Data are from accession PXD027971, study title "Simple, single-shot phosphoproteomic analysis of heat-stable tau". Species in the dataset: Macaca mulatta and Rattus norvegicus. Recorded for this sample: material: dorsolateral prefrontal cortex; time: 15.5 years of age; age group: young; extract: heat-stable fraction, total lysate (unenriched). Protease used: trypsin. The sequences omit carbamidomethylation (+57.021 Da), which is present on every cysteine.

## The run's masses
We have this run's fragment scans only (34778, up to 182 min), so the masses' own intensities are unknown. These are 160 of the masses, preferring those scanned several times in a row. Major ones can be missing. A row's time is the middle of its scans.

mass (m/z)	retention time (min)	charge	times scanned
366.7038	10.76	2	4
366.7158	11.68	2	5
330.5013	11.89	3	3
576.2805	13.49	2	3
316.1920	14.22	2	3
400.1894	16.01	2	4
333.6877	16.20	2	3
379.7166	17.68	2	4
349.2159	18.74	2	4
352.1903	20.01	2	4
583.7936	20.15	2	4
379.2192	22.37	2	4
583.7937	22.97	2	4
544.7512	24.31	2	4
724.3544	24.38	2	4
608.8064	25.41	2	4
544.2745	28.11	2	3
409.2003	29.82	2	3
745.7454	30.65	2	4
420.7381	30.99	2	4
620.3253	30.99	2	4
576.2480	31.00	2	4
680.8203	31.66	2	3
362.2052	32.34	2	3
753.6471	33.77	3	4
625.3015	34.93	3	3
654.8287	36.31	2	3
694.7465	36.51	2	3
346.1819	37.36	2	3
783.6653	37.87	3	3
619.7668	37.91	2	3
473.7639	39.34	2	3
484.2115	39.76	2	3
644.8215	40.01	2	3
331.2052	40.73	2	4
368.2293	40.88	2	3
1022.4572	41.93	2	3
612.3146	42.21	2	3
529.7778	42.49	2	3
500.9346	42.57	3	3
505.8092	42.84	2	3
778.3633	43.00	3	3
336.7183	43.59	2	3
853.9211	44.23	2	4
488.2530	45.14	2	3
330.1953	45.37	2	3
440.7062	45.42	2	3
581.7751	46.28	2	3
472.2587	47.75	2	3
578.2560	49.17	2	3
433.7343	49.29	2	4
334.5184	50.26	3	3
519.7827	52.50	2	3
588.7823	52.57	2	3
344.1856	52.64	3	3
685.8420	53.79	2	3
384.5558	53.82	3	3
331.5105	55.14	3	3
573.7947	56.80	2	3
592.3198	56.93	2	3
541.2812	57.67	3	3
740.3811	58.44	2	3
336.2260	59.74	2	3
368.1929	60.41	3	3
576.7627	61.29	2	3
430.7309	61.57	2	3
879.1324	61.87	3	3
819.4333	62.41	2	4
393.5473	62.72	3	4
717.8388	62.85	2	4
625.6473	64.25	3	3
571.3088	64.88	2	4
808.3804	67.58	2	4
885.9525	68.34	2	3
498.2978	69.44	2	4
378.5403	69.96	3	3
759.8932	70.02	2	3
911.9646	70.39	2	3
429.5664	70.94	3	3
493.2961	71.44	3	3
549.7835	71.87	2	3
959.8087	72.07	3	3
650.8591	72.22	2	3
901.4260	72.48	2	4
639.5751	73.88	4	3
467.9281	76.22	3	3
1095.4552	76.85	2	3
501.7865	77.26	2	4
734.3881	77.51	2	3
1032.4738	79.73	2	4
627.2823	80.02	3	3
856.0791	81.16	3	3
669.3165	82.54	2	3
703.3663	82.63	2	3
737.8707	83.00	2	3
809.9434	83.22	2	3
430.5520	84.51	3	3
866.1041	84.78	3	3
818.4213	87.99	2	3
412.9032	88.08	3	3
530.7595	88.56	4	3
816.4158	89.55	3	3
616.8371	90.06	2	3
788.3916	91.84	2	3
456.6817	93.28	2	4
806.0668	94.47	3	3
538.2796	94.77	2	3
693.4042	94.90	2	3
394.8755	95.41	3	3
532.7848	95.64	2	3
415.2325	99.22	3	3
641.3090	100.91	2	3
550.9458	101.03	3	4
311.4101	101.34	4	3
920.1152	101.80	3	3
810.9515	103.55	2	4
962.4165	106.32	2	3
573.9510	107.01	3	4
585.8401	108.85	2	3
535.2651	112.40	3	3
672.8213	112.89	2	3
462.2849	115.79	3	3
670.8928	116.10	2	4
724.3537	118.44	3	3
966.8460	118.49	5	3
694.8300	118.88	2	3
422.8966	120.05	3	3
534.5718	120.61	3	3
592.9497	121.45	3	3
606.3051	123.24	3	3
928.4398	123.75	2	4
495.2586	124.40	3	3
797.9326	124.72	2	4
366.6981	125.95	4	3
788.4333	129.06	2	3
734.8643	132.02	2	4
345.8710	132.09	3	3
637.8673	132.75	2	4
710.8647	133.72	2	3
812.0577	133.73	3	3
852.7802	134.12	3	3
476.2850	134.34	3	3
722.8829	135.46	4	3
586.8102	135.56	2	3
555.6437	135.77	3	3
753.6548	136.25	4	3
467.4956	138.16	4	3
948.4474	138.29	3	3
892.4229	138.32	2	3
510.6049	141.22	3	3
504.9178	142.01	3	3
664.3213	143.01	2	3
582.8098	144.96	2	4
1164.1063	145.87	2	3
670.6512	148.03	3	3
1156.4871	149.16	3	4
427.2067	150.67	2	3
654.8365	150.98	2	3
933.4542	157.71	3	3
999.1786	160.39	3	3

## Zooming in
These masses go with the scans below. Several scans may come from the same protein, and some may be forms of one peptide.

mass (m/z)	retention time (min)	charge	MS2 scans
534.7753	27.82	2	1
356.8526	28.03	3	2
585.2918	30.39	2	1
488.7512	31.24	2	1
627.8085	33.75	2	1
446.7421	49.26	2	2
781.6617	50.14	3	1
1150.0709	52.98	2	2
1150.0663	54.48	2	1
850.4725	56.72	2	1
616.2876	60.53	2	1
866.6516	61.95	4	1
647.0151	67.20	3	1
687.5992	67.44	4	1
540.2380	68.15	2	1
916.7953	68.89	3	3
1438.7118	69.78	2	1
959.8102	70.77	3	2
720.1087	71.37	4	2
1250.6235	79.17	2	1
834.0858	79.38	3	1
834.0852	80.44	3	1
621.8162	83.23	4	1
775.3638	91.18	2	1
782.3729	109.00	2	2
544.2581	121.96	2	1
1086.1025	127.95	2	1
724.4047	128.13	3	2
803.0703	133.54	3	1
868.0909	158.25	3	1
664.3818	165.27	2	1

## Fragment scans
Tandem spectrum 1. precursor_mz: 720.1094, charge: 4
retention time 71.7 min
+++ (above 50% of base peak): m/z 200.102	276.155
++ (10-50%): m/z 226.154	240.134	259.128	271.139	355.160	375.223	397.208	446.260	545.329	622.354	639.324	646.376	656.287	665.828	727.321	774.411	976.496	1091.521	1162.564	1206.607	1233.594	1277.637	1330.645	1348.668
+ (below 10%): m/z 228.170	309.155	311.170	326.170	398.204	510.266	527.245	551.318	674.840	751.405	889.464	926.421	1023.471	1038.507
Peak assignments: 276.155 = y2+; 375.223 = y3+; 446.260 = y4+; 545.329 = y5+; 646.376 = y6+; 889.464 = y8+; 976.496 = y9+; 1091.521 = y10+; 1162.564 = y11+; 1233.594 = y12+; 1330.645 = y13+; 665.828 = y13++; 200.102 = b2+; 271.139 = b3+; 510.266 = b6+; 926.421 = b10+; 1023.471 = b11+; 259.128 = y2-NH3+; 226.154 = int. PK; 228.170 = int. VK; 240.134 = int. APA; 311.170 = int. APAA; 326.170 = int. PVE; 355.160 = int. PAAN[Deamidated]; 397.208 = int. PVEA; 398.204 = int. PAASA; 527.245 = int. PAASAE; 551.318 = int. PKPVE; 622.354 = int. PKPVEA
Hits: {"AQAPAASAEEPKPVEAPAAN[Deamidated]SDQTVAVKE": 0.95}

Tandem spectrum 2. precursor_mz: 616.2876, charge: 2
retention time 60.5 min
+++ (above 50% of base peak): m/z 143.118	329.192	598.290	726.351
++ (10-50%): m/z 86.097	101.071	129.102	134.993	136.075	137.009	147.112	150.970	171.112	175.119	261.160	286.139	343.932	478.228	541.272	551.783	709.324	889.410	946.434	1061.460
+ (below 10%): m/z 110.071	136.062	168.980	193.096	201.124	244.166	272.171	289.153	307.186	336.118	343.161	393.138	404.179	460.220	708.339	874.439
Peak assignments: 175.119 = y1+; 272.171 = y2+; 329.192 = y3+; 541.272 = y5+; 598.290 = y6+; 726.351 = y7+; 889.410 = y8+; 946.434 = y9+; 1061.460 = y10+; 171.112 = b2+; 286.139 = b3+; 343.161 = b4+; 708.339 = y7-H2O+; 709.324 = y7-NH3+; 143.118 = a2+; 336.118 = int. DGY; 86.097 = imm L/I; 101.071 = imm Q; 136.075 = imm Y
Hits: {"GLDGYQGPDGPR": 0.99}

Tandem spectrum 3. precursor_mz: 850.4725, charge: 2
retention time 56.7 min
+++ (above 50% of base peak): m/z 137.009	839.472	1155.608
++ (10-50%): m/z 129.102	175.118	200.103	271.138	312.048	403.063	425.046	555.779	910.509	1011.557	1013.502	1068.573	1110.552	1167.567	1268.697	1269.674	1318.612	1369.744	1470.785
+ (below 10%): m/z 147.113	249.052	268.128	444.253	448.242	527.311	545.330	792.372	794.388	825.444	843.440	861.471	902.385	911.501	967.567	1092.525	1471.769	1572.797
Peak assignments: 175.118 = y1+; 444.253 = y4+; 839.472 = y9+; 910.509 = y10+; 1011.557 = y11+; 1068.573 = y12+; 1155.608 = y13+; 1268.697 = y14+; 1369.744 = y15+; 1470.785 = y16+; 545.330 = b5+; 861.471 = b9+; 527.311 = b5-H2O+; 200.103 = int. AAG
Hits: {"KTTTLSGTAPAAGVAPTR": 0.99}

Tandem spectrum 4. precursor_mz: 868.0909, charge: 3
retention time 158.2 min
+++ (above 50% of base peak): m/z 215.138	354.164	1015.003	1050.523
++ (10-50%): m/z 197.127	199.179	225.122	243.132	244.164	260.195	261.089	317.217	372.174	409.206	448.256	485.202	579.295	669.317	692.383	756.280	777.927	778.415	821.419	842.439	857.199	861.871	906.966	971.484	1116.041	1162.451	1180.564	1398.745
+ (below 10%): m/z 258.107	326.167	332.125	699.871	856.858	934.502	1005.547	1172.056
Peak assignments: 260.195 = y2+; 317.217 = y3+; 448.256 = y4+; 579.295 = y5+; 692.383 = y6+; 821.419 = y7+; 934.502 = y8+; 1005.547 = y9+; 1398.745 = y13+; 699.871 = y13++; 777.927 = y14++; 842.439 = y15++; 906.966 = y16++; 971.484 = y17++; 1015.003 = y18++; 1050.523 = y19++; 1116.041 = y20++; 1180.564 = y21++; 243.132 = b2+; 372.174 = b3+; 1172.056 = y21-NH3++; 225.122 = b2-H2O+; 354.164 = b3-H2O+; 485.202 = b4-H2O+; 215.138 = a2+; 261.089 = int. EM; 332.125 = int. EMA
Hits: {"EIEMASEEERPPAQALEIMMGLK": 0.99}

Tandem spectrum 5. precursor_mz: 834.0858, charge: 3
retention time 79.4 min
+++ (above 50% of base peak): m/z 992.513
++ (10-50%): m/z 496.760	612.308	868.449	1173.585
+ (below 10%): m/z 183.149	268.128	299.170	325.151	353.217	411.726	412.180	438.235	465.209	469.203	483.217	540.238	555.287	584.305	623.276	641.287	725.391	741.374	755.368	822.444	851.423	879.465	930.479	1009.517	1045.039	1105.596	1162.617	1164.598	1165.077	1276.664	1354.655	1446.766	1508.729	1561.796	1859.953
Peak assignments: 555.287 = y5+; 612.308 = y6+; 725.391 = y7+; 822.444 = y8+; 411.726 = y8++; 879.465 = y9+; 992.513 = y10+; 496.760 = y10++; 1105.596 = y11+; 1162.617 = y12+; 1276.664 = y13+; 1446.766 = y15+; 1561.796 = y16+; 1859.953 = y19+; 930.479 = y19++; 1009.517 = y21++; 1045.039 = y22++; 1173.585 = y25++; 268.128 = b3+; 325.151 = b4+; 412.180 = b5+; 483.217 = b6+; 540.238 = b7+; 641.287 = b8+; 1508.729 = b17+; 1165.077 = y25-NH3++; 465.209 = b6-H2O+; 623.276 = b8-H2O+; 299.170 = int. P[Oxidation]GK; 438.235 = int. P[Oxidation]GPIG; 584.305 = int. P[Oxidation]GKDGL
Hits: {"GPP[Oxidation]GSAGTP[Oxidation]GKDGLNGLP[Oxidation]GPIGP[Oxidation]P[Oxidation]GPR": 0.35, "GPP[Oxidation]GSAGTP[Oxidation]GKDGLNGLP[Oxidation]GPIGPP[Oxidation]GP[Oxidation]R": 0.35, "anything else": 0.30}
These differ only in where the modification sits.

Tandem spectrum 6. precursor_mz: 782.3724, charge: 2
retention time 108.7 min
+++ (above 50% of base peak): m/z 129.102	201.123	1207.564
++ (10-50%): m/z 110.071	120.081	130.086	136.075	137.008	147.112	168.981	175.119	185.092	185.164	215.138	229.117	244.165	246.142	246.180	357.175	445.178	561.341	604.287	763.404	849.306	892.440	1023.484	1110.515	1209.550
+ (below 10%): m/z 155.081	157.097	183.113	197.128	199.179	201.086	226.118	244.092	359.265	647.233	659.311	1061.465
Peak assignments: 147.112 = y1+; 246.180 = y2+; 359.265 = y3+; 561.341 = y5+; 763.404 = y7+; 892.440 = y8+; 1023.484 = y9+; 1110.515 = y10+; 1207.564 = y11+; 604.287 = y11++; 229.117 = b2+; 357.175 = b3+; 129.102 = y1-H2O+; 130.086 = y1-NH3+; 659.311 = y12-H2O++; 201.123 = a2+; 157.097 = int. PS-CO; 185.092 = int. PS; 226.118 = int. QP; 647.233 = int. PSMESD
Hits: {"DLQPSMESDMALVK": 0.99}

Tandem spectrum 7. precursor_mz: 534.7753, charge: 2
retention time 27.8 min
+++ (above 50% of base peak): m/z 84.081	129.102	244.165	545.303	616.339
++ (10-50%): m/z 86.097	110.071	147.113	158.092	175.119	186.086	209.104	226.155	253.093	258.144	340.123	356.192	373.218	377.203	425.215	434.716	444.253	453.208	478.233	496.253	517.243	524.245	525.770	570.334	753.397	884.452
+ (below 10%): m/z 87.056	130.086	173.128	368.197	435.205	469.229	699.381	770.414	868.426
Peak assignments: 175.119 = y1+; 373.218 = y3+; 444.253 = y4+; 545.303 = y5+; 616.339 = y6+; 753.397 = y7+; 377.203 = y7++; 868.426 = y8+; 434.716 = y8++; 478.233 = y9++; 453.208 = b4+; 524.245 = b5+; 158.092 = y1-NH3+; 356.192 = y3-NH3+; 368.197 = y7-H2O++; 469.229 = y9-H2O++; 173.128 = a2+; 425.215 = a4+; 496.253 = a5+; 525.770 = parent-H2O++; 209.104 = int. HA; 253.093 = int. DH; 340.123 = int. SDH; 86.097 = imm L/I; 110.071 = imm H
Hits: {"LSDHATAPTR": 0.99}
Probably co-isolated: NANAEPAVQR, 2+, precursor 535.27. Ions: 186.086 = b2+; 570.334 = y5+; 699.381 = y6+; 770.414 = y7+; 884.452 = y8+

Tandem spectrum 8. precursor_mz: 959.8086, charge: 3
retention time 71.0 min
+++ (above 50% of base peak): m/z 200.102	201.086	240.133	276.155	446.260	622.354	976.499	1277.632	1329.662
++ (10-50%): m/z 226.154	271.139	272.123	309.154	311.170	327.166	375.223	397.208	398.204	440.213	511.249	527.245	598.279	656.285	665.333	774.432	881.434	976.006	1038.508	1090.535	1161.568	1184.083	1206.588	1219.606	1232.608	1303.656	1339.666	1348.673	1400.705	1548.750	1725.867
The same neutral mass as scan 1, in a different charge state. A modification may sit on another residue here, which would move the fragments between the two sites. Recurring here: that scan's y2+, y3+, y4+ and y9+.
Peak assignments: 276.155 = y2+; 375.223 = y3+; 446.260 = y4+; 774.432 = y7+; 976.499 = y9+; 1090.535 = y10+; 1161.568 = y11+; 1232.608 = y12+; 1329.662 = y13+; 665.333 = y13++; 1400.705 = y14+; 1725.867 = y17+; 976.006 = y19++; 1184.083 = y23++; 1219.606 = y24++; 1303.656 = y26++; 201.086 = b2+; 272.123 = b3+; 440.213 = b5+; 511.249 = b6+; 598.279 = b7+; 1348.673 = b14+; 1548.750 = b16+; 226.154 = int. PK; 240.133 = int. APA; 311.170 = int. APAA; 327.166 = int. PAAS; 397.208 = int. PVEA; 398.204 = int. PAASA; 527.245 = int. PAASAE; 622.354 = int. PKPVEA
Hits: {"AQ[Deamidated]APAASAEEPKPVEAPAANSDQTVAVKE": 0.90}

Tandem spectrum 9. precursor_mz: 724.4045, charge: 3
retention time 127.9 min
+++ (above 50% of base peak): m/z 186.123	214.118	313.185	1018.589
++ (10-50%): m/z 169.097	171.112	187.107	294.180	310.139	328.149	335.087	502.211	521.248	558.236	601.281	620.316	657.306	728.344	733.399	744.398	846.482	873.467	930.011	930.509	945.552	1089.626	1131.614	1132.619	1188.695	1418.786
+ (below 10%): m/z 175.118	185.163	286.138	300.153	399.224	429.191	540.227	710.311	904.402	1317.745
Peak assignments: 294.180 = y2+; 1018.589 = y9+; 1089.626 = y10+; 1188.695 = y11+; 1317.745 = y12+; 1418.786 = y13+; 873.467 = y16++; 930.011 = y17++; 214.118 = b2+; 313.185 = b3+; 930.509 = b18-H2O++; 186.123 = a2+; 169.097 = int. AP; 171.112 = int. VA; 300.153 = int. EVA; 310.139 = int. PTE-H2O; 328.149 = int. PTE; 558.236 = int. PTETE; 657.306 = int. PTETEV
Hits: {"NVVLPTETEVAPAKDVTLFK": 0.90}

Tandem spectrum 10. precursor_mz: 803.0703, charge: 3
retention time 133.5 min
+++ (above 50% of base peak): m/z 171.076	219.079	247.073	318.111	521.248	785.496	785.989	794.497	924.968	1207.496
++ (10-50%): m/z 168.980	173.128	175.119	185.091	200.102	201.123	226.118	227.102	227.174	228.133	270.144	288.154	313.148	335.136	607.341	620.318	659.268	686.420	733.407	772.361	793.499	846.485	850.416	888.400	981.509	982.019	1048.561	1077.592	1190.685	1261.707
Peak assignments: 607.341 = y5+; 1077.592 = y10+; 1261.707 = y12+; 924.968 = y17++; 981.509 = y18++; 247.073 = b2+; 318.111 = b3+; 219.079 = a2+; 659.268 = int. PETEMA; 982.019 = y18++ M+1
Hits: {"DMAQLPETEMALGKDVAPYTVK": 0.90}

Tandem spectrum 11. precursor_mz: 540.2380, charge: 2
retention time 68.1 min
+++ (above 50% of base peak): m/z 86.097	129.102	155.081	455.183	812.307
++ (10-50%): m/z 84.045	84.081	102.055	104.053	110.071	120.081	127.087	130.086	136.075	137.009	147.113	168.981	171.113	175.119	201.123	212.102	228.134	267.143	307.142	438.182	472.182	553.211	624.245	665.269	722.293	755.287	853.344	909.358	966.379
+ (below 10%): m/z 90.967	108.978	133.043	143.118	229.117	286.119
Peak assignments: 147.113 = y1+; 307.142 = y2+; 438.182 = y3+; 553.211 = y4+; 624.245 = y5+; 755.287 = y6+; 812.307 = y7+; 909.358 = y8+; 455.183 = y8++; 966.379 = y9+; 171.113 = b2+; 129.102 = y1-H2O+; 130.086 = y1-NH3+; 143.118 = a2+; 127.087 = int. GP-CO; 155.081 = int. GP; 212.102 = int. GPG; 286.119 = int. PGM; 472.182 = int. PGMAD; 84.081 = imm K-NH3; 86.097 = imm L/I; 104.053 = imm M; 133.043 = imm C(cam)
Hits: {"LGPGMADMCK": 0.99}

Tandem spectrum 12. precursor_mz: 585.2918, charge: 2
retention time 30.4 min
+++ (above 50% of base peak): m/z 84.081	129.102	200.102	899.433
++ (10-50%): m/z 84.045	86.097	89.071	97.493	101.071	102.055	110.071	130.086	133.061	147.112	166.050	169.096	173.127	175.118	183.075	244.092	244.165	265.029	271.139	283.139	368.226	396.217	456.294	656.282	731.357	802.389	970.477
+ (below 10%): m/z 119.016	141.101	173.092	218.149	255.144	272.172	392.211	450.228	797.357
Peak assignments: 147.112 = y1+; 244.165 = y2+; 731.357 = y7+; 802.389 = y8+; 899.433 = y9+; 450.228 = y9++; 970.477 = y10+; 200.102 = b2+; 271.139 = b3+; 129.102 = y1-H2O+; 130.086 = y1-NH3+; 183.075 = b2-NH3+; 84.045 = imm E-H2O; 84.081 = imm K-NH3; 101.071 = imm Q; 102.055 = imm E
Hits: {"AQAPAASAEEPK": 0.99}

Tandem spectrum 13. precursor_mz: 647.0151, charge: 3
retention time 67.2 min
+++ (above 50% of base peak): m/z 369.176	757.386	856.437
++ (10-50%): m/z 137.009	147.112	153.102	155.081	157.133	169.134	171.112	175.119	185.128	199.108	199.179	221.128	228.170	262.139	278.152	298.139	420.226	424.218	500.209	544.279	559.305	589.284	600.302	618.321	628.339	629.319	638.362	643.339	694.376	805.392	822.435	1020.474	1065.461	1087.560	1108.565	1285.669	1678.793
Peak assignments: 147.112 = y1+; 262.139 = y2+; 559.305 = y5+; 1285.669 = y12+; 643.339 = y12++; 757.386 = y14++; 856.437 = y16++; 228.170 = b2+
Hits: {"VKPTPMPSRPSTTPSIDK": 0.90}

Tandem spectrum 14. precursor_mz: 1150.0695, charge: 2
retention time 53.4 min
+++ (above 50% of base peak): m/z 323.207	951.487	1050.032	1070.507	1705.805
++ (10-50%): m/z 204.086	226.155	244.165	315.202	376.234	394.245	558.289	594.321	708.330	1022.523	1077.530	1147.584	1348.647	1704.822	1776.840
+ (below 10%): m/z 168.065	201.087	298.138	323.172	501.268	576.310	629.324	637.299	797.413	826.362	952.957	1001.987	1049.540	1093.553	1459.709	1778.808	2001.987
Peak assignments: 244.165 = y2+; 315.202 = y3+; 501.268 = y5+; 558.289 = y6+; 629.324 = y7+; 797.413 = y9+; 951.487 = y11+; 1022.523 = y12+; 1093.553 = y13+; 1705.805 = y18+; 1776.840 = y19+; 952.957 = y20++; 2001.987 = y21+; 1050.032 = y22++; 201.087 = b2+; 298.138 = b3+; 594.321 = b6+; 1077.530 = b10+; 1348.647 = b13+; 226.155 = y2-H2O+; 576.310 = b6-H2O+; 323.172 = int. APGP; 323.207 = int. PPK; 394.245 = int. PPKA
Hits: {"AEPPKAPEQEQ[Deamidated]AAPGPAAGGEAPK": 0.95, "AEPPKAPEQ[Deamidated]EQAAPGPAAGGEAPK": 0.05}
These differ only in where the modification sits.

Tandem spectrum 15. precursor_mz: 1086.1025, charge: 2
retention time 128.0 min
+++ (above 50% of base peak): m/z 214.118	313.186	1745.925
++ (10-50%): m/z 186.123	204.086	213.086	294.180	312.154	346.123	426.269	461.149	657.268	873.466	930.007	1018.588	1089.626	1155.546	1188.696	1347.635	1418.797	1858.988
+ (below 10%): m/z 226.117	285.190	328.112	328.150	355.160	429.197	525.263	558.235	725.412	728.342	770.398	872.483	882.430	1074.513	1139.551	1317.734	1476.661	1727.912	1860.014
Same neutral mass as scan 9, in a different charge state and at about the same time. The peaks in common include scan 9's b3+, y2+, y9+, y10+, y11+, y12+, y16++ and y17++.
Peak assignments: 294.180 = y2+; 1018.588 = y9+; 1089.626 = y10+; 1188.696 = y11+; 1317.734 = y12+; 1745.925 = y16+; 873.466 = y16++; 930.007 = y17++; 214.118 = b2+; 313.186 = b3+; 426.269 = b4+; 1727.912 = y16-H2O+; 1860.014 = b18-H2O+; 186.123 = a2+; 285.190 = a3+; 328.150 = int. PTE; 429.197 = int. PTET; 558.235 = int. PTETE
Hits: {"NVVLPTETEVAPAKDVTLFK": 0.99}

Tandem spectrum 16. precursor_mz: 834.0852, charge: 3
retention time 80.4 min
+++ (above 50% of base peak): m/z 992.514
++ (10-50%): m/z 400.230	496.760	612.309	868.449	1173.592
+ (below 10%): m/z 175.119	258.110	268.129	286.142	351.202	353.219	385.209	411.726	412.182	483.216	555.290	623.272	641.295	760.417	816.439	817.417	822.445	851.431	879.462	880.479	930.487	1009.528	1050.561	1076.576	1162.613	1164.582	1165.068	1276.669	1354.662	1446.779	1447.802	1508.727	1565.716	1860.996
Peak assignments: 175.119 = y1+; 555.290 = y5+; 612.309 = y6+; 822.445 = y8+; 411.726 = y8++; 879.462 = y9+; 992.514 = y10+; 496.760 = y10++; 1162.613 = y12+; 1276.669 = y13+; 1446.779 = y15+; 930.487 = y19++; 1009.528 = y21++; 1173.592 = y25++; 268.129 = b3+; 412.182 = b5+; 483.216 = b6+; 641.295 = b8+; 1508.727 = b17+; 1164.582 = y25-H2O++; 1165.068 = y25-NH3++; 623.272 = b8-H2O+; 258.110 = int. P[Oxidation]GS; 286.142 = int. DGL
Hits: {"GPP[Oxidation]GSAGTP[Oxidation]GKDGLNGLP[Oxidation]GPIGP[Oxidation]P[Oxidation]GPR": 0.35, "GPP[Oxidation]GSAGTP[Oxidation]GKDGLNGLP[Oxidation]GPIGPP[Oxidation]GP[Oxidation]R": 0.35, "anything else": 0.30}
These differ only in where the modification sits.

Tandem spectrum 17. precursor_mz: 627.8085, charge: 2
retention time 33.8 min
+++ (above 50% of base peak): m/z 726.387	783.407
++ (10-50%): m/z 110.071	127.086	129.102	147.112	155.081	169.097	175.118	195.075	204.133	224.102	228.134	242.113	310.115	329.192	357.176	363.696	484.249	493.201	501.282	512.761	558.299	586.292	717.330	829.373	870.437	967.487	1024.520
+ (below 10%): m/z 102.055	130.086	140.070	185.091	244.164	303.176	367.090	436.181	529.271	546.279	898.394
Peak assignments: 175.118 = y1+; 303.176 = y3+; 501.282 = y5+; 558.299 = y6+; 726.387 = y8+; 363.696 = y8++; 783.407 = y9+; 870.437 = y10+; 967.487 = y11+; 484.249 = y11++; 1024.520 = y12+; 512.761 = y12++; 102.055 = a1+; 127.086 = int. GP-CO; 155.081 = int. GP; 169.097 = int. PA; 185.091 = int. PS; 224.102 = int. GPS-H2O; 242.113 = int. GPS
Hits: {"ETGPSGPAGPTGAR": 0.99}

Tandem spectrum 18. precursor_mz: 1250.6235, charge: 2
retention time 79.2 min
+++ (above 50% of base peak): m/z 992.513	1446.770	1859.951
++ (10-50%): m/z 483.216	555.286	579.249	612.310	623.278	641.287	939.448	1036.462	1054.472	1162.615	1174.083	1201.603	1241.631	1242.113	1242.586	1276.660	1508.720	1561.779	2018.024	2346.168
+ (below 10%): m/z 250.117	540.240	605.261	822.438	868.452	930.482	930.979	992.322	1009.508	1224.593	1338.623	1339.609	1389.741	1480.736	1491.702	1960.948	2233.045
Peak assignments: 555.286 = y5+; 612.310 = y6+; 822.438 = y8+; 992.513 = y10+; 1162.615 = y12+; 1276.660 = y13+; 1389.741 = y14+; 1446.770 = y15+; 1561.779 = y16+; 1859.951 = y19+; 930.482 = y19++; 2018.024 = y21+; 1009.508 = y21++; 2346.168 = y25+; 483.216 = b6+; 540.240 = b7+; 641.287 = b8+; 939.448 = b11+; 1054.472 = b12+; 1224.593 = b14+; 1338.623 = b15+; 1508.720 = b17+; 250.117 = b3-H2O+; 623.278 = b8-H2O+; 1036.462 = b12-H2O+; 1491.702 = b17-NH3+; 1480.736 = a17+; 1242.113 = parent-NH3++; 930.979 = y19++ M+1
Hits: {"GPP[Oxidation]GSAGTP[Oxidation]GKDGLNGLP[Oxidation]GPIGP[Oxidation]P[Oxidation]GPR": 0.35, "GPP[Oxidation]GSAGTP[Oxidation]GKDGLNGLP[Oxidation]GPIGPP[Oxidation]GP[Oxidation]R": 0.35, "anything else": 0.30}
These differ only in where the modification sits.

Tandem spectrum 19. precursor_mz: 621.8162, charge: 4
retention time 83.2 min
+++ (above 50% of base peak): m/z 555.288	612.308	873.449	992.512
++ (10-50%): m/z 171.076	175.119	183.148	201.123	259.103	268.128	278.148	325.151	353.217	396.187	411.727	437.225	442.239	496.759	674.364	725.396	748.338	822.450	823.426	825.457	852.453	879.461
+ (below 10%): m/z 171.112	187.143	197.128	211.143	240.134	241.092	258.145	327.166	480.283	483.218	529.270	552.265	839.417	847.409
Peak assignments: 175.119 = y1+; 442.239 = y4+; 555.288 = y5+; 278.148 = y5++; 612.308 = y6+; 725.396 = y7+; 822.450 = y8+; 411.727 = y8++; 879.461 = y9+; 992.512 = y10+; 496.759 = y10++; 268.128 = b3+; 325.151 = b4+; 483.218 = b6+; 240.134 = a3+; 171.076 = int. P[Oxidation]G; 171.112 = int. GL; 183.148 = int. PI-CO; 211.143 = int. PI; 327.166 = int. AGTP
Hits: {"GPP[Oxidation]GSAGTPGKDGLNGLP[Oxidation]GPIGP[Oxidation]P[Oxidation]GPR": 0.20, "GP[Oxidation]PGSAGTPGKDGLNGLP[Oxidation]GPIGP[Oxidation]P[Oxidation]GPR": 0.10, "anything else": 0.70}
These differ only in where the modification sits.

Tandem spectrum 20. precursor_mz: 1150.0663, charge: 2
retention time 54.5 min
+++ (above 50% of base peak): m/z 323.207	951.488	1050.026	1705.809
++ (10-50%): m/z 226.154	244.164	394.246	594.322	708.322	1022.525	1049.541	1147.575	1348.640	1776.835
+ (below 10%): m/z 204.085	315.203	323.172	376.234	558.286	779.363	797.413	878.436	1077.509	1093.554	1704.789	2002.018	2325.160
Same precursor as scan 14. Recurring here: scan 14's y6+, y9+, y11+, y12+, y13+, y18+, y19+ and y22++.
Peak assignments: 244.164 = y2+; 315.203 = y3+; 558.286 = y6+; 797.413 = y9+; 951.488 = y11+; 1022.525 = y12+; 1093.554 = y13+; 1705.809 = y18+; 1776.835 = y19+; 1050.026 = y22++; 594.322 = b6+; 1077.509 = b10+; 1348.640 = b13+; 226.154 = y2-H2O+; 323.172 = int. APGP; 323.207 = int. PPK; 394.246 = int. PPKA
Hits: {"AEPPKAPEQEQ[Deamidated]AAPGPAAGGEAPK": 0.85, "AEPPKAPEQ[Deamidated]EQAAPGPAAGGEAPK": 0.15}
These differ only in where the modification sits.

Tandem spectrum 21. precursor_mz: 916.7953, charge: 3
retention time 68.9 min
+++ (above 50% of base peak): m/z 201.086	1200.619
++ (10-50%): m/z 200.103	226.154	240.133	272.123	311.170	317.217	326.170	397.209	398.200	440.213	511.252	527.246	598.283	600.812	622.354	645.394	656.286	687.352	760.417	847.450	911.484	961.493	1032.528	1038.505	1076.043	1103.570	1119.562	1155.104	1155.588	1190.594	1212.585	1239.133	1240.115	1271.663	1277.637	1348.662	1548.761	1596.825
Relative to scan 8, the neutral mass is about 129.04 Da lighter. Recurring here: scan 8's b2+, b3+, b5+, b6+, b7+, b14+ and b16+. Moved by the same mass: that scan's y4+ to 317.217 (y3+ here), y7+ to 645.394 (y6+ here), y9+ to 847.450 (y8+ here), y10+ to 961.493 (y9+ here), y11+ to 1032.528 (y10+ here).
Peak assignments: 317.217 = y3+; 645.394 = y6+; 760.417 = y7+; 847.450 = y8+; 961.493 = y9+; 1032.528 = y10+; 1103.570 = y11+; 1200.619 = y12+; 600.812 = y12++; 1271.663 = y13+; 1596.825 = y16+; 911.484 = y18++; 1076.043 = y21++; 1119.562 = y22++; 1190.594 = y24++; 1239.133 = y25++; 201.086 = b2+; 272.123 = b3+; 440.213 = b5+; 511.252 = b6+; 598.283 = b7+; 1348.662 = b14+; 1548.761 = b16+; 226.154 = int. PK; 240.133 = int. APA; 311.170 = int. APAA; 326.170 = int. PVE; 397.209 = int. PVEA; 398.200 = int. PAASA; 527.246 = int. PAASAE; 622.354 = int. PKPVEA
Hits: {"AQ[Deamidated]APAASAEEPKPVEAPAANSDQTVAVK": 0.95}

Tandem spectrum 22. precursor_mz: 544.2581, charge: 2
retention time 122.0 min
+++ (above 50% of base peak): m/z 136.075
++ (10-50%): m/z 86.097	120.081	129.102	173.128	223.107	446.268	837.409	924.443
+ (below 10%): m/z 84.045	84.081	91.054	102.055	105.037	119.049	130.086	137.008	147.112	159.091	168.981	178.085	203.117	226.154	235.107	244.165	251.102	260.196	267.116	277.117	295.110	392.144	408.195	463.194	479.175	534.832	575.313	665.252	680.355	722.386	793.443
Peak assignments: 147.112 = y1+; 260.196 = y2+; 575.313 = y4+; 722.386 = y5+; 837.409 = y6+; 924.443 = y7+; 251.102 = b2+; 129.102 = y1-H2O+; 130.086 = y1-NH3+; 223.107 = a2+; 277.117 = int. FE; 392.144 = int. DFE; 463.194 = int. FEW; 479.175 = int. SDFE; 84.045 = imm E-H2O; 84.081 = imm K-NH3; 86.097 = imm L/I; 102.055 = imm E; 120.081 = imm F; 136.075 = imm Y; 159.091 = imm W
Hits: {"YSDFEWLK": 0.99}

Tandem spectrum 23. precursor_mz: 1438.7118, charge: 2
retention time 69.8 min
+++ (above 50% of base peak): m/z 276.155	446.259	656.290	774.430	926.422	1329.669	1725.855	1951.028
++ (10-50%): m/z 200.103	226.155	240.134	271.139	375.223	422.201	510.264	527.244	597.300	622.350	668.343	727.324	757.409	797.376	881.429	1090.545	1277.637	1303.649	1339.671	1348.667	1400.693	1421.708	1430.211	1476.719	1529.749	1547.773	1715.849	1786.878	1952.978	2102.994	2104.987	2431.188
Against scan 8, the neutral mass is about 0.99 Da lighter. The peaks in common include that scan's y3+, y4+, y7+, y10+, y13+, y14+, y17+ and y26++. Moved by the same mass: that scan's b6+ to 510.264, b16+ to 1547.773.
Peak assignments: 276.155 = y2+; 375.223 = y3+; 446.259 = y4+; 774.430 = y7+; 1090.545 = y10+; 1329.669 = y13+; 1400.693 = y14+; 1529.749 = y15+; 1725.855 = y17+; 1951.028 = y19+; 1303.649 = y26++; 200.103 = b2+; 271.139 = b3+; 510.264 = b6+; 597.300 = b7+; 668.343 = b8+; 797.376 = b9+; 926.422 = b10+; 1476.719 = b15+; 1547.773 = b16+; 1715.849 = b18+; 1786.878 = b19+; 2102.994 = b22+; 2431.188 = b25+; 757.409 = y7-NH3+; 422.201 = b5-NH3+; 1430.211 = parent-NH3++; 226.155 = int. PK; 240.134 = int. APA; 527.244 = int. PAASAE; 622.350 = int. PKPVEA
Hits: {"AQAPAASAEEPKPVEAPAANSDQTVAVKE": 0.99}

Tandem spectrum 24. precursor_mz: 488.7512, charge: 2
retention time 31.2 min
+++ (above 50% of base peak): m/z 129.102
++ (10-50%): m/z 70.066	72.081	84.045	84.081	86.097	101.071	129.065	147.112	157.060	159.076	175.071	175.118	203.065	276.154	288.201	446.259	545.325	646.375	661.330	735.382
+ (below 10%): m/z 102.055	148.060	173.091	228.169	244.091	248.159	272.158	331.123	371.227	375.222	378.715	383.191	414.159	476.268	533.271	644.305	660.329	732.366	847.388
Against scan 23, this peptide measures about 1899.92 Da lighter. Recurring here: scan 23's y2+, y3+ and y4+.
Peak assignments: 148.060 = y1+; 276.154 = y2+; 375.222 = y3+; 446.259 = y4+; 545.325 = y5+; 646.375 = y6+; 203.065 = b2+; 331.123 = b3+; 378.715 = y7-H2O++; 414.159 = b4-H2O+; 175.071 = a2+; 272.158 = int. TVA; 371.227 = int. TVAV; 72.081 = imm V; 84.045 = imm E-H2O; 84.081 = imm K-NH3; 101.071 = imm Q; 102.055 = imm E
Hits: {"SDQTVAVKE": 0.99}

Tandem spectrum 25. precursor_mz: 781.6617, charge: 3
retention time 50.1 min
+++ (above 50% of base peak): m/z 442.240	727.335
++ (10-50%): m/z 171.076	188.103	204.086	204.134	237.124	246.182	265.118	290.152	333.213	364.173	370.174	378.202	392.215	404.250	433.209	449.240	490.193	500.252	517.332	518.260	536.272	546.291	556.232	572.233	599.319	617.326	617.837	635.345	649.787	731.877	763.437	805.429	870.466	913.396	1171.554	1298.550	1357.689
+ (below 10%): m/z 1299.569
Peak assignments: 442.240 = y4+; 727.335 = y7+; 364.173 = y7++; 913.396 = y9+; 1298.550 = y13+; 649.787 = y13++; 490.193 = b5+; 556.232 = y11-NH3++; 370.174 = int. P[Oxidation]GAQ; 572.233 = int. P[Oxidation]GSQGE
Hits: {"GDP[Oxidation]GFP[Oxidation]GAQGEP[Oxidation]GSQGEP[Oxidation]GDP[Oxidation]GPR": 0.35, "anything else": 0.65}

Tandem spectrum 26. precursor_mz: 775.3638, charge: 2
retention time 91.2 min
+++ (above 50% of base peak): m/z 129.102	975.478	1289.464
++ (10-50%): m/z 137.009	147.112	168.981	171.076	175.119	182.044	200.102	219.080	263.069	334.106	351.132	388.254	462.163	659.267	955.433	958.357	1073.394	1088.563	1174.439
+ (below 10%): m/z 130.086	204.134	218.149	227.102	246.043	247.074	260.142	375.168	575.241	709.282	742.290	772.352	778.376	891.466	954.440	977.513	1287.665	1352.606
Peak assignments: 147.112 = y1+; 204.134 = y2+; 388.254 = y4+; 975.478 = y9+; 1088.563 = y10+; 1287.665 = y12+; 263.069 = b2+; 334.106 = b3+; 462.163 = b4+; 129.102 = y1-H2O+; 130.086 = y1-NH3+; 659.267 = int. PETEMA
Hits: {"DM[Oxidation]AQLPETEMALGK": 0.99}

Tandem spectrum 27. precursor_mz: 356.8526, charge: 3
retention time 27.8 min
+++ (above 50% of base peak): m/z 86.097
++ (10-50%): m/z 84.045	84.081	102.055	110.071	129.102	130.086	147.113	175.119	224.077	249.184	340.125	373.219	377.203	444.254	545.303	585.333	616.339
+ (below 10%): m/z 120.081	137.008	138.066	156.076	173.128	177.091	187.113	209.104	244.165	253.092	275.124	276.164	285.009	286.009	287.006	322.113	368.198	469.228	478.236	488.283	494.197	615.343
The same neutral mass as scan 7, at another charge and at about the same time. The peaks in common include that scan's y1+, y3+, y4+, y5+, y6+, y7++ and y9++.
Peak assignments: 175.119 = y1+; 276.164 = y2+; 373.219 = y3+; 187.113 = y3++; 444.254 = y4+; 545.303 = y5+; 616.339 = y6+; 377.203 = y7++; 478.236 = y9++; 368.198 = y7-H2O++; 469.228 = y9-H2O++; 173.128 = a2+; 209.104 = int. HA; 253.092 = int. DH; 322.113 = int. SDH-H2O; 340.125 = int. SDH; 86.097 = imm L/I; 110.071 = imm H
Hits: {"LSDHATAPTR": 0.99}

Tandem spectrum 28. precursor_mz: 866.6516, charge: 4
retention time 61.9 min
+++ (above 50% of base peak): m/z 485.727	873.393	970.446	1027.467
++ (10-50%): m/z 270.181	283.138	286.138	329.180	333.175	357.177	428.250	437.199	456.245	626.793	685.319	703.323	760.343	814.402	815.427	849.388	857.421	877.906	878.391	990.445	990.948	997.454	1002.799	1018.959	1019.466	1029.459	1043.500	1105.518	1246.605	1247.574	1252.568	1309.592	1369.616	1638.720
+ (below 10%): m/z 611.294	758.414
Peak assignments: no assignments
Hits: no peptide assigned

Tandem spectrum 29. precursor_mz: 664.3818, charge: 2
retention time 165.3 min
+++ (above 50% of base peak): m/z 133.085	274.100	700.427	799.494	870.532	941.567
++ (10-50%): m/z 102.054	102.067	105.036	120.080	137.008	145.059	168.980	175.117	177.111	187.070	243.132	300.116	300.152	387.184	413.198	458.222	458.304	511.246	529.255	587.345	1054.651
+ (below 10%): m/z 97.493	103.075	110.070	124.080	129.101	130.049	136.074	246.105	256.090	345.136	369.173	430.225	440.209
Peak assignments: 175.117 = y1+; 458.304 = y4+; 587.345 = y5+; 700.427 = y6+; 799.494 = y7+; 870.532 = y8+; 941.567 = y9+; 1054.651 = y10+; 145.059 = b2+; 274.100 = b3+; 387.184 = b4+; 458.222 = b5+; 529.255 = b6+; 256.090 = b3-H2O+; 369.173 = b4-H2O+; 440.209 = b5-H2O+; 511.246 = b6-H2O+; 246.105 = a3+; 430.225 = a5+; 187.070 = int. GE; 243.132 = int. EL; 300.152 = int. GEL; 102.054 = imm E
Hits: {"SGELAAVIEGLLR": 0.99}

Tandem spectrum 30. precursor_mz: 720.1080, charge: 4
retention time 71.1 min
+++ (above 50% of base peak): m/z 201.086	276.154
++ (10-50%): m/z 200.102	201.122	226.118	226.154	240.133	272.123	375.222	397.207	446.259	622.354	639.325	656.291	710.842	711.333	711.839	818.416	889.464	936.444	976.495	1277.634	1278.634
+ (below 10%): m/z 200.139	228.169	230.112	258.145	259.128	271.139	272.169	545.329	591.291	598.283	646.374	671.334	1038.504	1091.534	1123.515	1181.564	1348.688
The same neutral mass as scan 8, at another charge and at about the same time. Shared peaks include that scan's b2+, b3+, b7+, y2+, y3+, y4+ and y9+.
Peak assignments: 276.154 = y2+; 375.222 = y3+; 446.259 = y4+; 545.329 = y5+; 646.374 = y6+; 889.464 = y8+; 976.495 = y9+; 201.086 = b2+; 272.123 = b3+; 598.283 = b7+; 258.145 = y2-H2O+; 259.128 = y2-NH3+; 201.122 = int. TV; 226.154 = int. PK; 228.169 = int. VK; 230.112 = int. QT; 240.133 = int. APA; 397.207 = int. PVEA; 622.354 = int. PKPVEA
Hits: {"AQ[Deamidated]APAASAEEPKPVEAPAANSDQTVAVKE": 0.70, "AQAPAASAEEPKPVEAPAAN[Deamidated]SDQTVAVKE": 0.10, "anything else": 0.20}
These differ only in where the modification sits.

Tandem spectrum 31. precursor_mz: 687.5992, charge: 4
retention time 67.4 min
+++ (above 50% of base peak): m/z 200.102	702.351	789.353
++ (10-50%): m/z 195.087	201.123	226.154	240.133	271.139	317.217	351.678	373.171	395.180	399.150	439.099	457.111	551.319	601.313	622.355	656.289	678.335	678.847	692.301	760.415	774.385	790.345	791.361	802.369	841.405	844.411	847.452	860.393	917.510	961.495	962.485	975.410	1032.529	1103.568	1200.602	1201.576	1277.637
Relative to scan 21, this peptide measures about 1.00 Da lighter. The peaks in common include that scan's y3+, y7+, y8+, y9+, y10+ and y11+.
Peak assignments: 317.217 = y3+; 760.415 = y7+; 847.452 = y8+; 961.495 = y9+; 1032.529 = y10+; 1103.568 = y11+; 200.102 = b2+; 271.139 = b3+; 774.385 = b16++; 240.133 = int. APA; 551.319 = int. PKPVE; 622.355 = int. PKPVEA
Hits: {"AQAPAASAEEPKPVEAPAANSDQTVAVK": 0.90}

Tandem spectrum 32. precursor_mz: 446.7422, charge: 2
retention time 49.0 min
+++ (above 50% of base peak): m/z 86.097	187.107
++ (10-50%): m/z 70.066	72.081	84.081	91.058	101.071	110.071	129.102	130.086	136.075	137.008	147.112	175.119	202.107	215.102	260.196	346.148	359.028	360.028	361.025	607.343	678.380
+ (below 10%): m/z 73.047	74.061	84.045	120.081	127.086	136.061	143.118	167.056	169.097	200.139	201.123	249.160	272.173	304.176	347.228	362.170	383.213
Peak assignments: 147.112 = y1+; 347.228 = y3+; 607.343 = y5+; 304.176 = y5++; 678.380 = y6+; 215.102 = b2+; 129.102 = y1-H2O+; 130.086 = y1-NH3+; 187.107 = a2+; 169.097 = int. AP; 201.123 = int. TV; 362.170 = int. PYT; 70.066 = imm P; 72.081 = imm V; 74.061 = imm T; 84.081 = imm K-NH3; 136.075 = imm Y
Hits: {"DVAPYTVK": 0.99}

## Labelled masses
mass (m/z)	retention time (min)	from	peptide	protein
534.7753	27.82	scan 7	LSDHATAPTR	DUT
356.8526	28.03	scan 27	LSDHATAPTR	DUT
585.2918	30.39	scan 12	AQAPAASAEEPK	BASP1
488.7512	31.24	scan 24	SDQTVAVKE	BASP1
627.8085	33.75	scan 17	ETGPSGPAGPTGAR	COL1A1
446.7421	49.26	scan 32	DVAPYTVK	MAP4
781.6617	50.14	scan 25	GDP[Oxidation]GFP[Oxidation]GAQGEP[Oxidation]GSQGEP[Oxidation]GDP[Oxidation]GPR (only a guess)	COL4A2, if the peptide is right
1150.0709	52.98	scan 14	AEPPKAPEQEQ[Deamidated]AAPGPAAGGEAPK (site uncertain)	BASP1
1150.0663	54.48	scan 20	AEPPKAPEQEQ[Deamidated]AAPGPAAGGEAPK (site uncertain)	BASP1
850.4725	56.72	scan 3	KTTTLSGTAPAAGVAPTR	MAP4
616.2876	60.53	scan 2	GLDGYQGPDGPR	COL4A2
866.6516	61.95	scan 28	unlabelled	-
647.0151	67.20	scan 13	VKPTPMPSRPSTTPSIDK	MAP4
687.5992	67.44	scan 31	AQAPAASAEEPKPVEAPAANSDQTVAVK	BASP1
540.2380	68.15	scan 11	LGPGMADMCK	Prosaposin (G7N278)
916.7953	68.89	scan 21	AQ[Deamidated]APAASAEEPKPVEAPAANSDQTVAVK	BASP1
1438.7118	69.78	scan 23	AQAPAASAEEPKPVEAPAANSDQTVAVKE	BASP1
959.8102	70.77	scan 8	AQ[Deamidated]APAASAEEPKPVEAPAANSDQTVAVKE	BASP1
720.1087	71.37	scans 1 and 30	AQAPAASAEEPKPVEAPAAN[Deamidated]SDQTVAVKE	BASP1
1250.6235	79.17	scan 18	GPP[Oxidation]GSAGTP[Oxidation]GKDGLNGLP[Oxidation]GPIGP[Oxidation]P[Oxidation]GPR (only a guess)	COL1A1, if the peptide is right
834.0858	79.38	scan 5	GPP[Oxidation]GSAGTP[Oxidation]GKDGLNGLP[Oxidation]GPIGP[Oxidation]P[Oxidation]GPR (only a guess)	COL1A1, if the peptide is right
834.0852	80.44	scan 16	GPP[Oxidation]GSAGTP[Oxidation]GKDGLNGLP[Oxidation]GPIGP[Oxidation]P[Oxidation]GPR (only a guess)	COL1A1, if the peptide is right
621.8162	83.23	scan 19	GPP[Oxidation]GSAGTPGKDGLNGLP[Oxidation]GPIGP[Oxidation]P[Oxidation]GPR (only a guess)	COL1A1, if the peptide is right
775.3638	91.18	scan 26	DM[Oxidation]AQLPETEMALGK	MAP4
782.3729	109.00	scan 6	DLQPSMESDMALVK	a variant or close relative of MAP4
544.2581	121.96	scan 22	YSDFEWLK	SNX12
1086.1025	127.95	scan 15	NVVLPTETEVAPAKDVTLFK	MAP4
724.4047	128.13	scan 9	NVVLPTETEVAPAKDVTLFK	MAP4
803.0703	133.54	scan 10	DMAQLPETEMALGKDVAPYTVK	MAP4
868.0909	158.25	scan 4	EIEMASEEERPPAQALEIMMGLK	MAP4
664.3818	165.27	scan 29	SGELAAVIEGLLR	ICAM5

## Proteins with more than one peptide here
- Scans 1, 8, 12, 14, 20, 21, 23, 24 and 31: 5 peptides of Brain abundant membrane attached signal protein 1 (BASP1, H9ERL9). These scans cover residues 98-121 and 199-227 of its 227 residues. Scan 30 may belong here too.
- Scans 3, 4, 6, 9, 10, 13, 15, 26 and 32: 8 peptides of Microtubule-associated protein (MAP4, F7BEU8) or of its close relatives.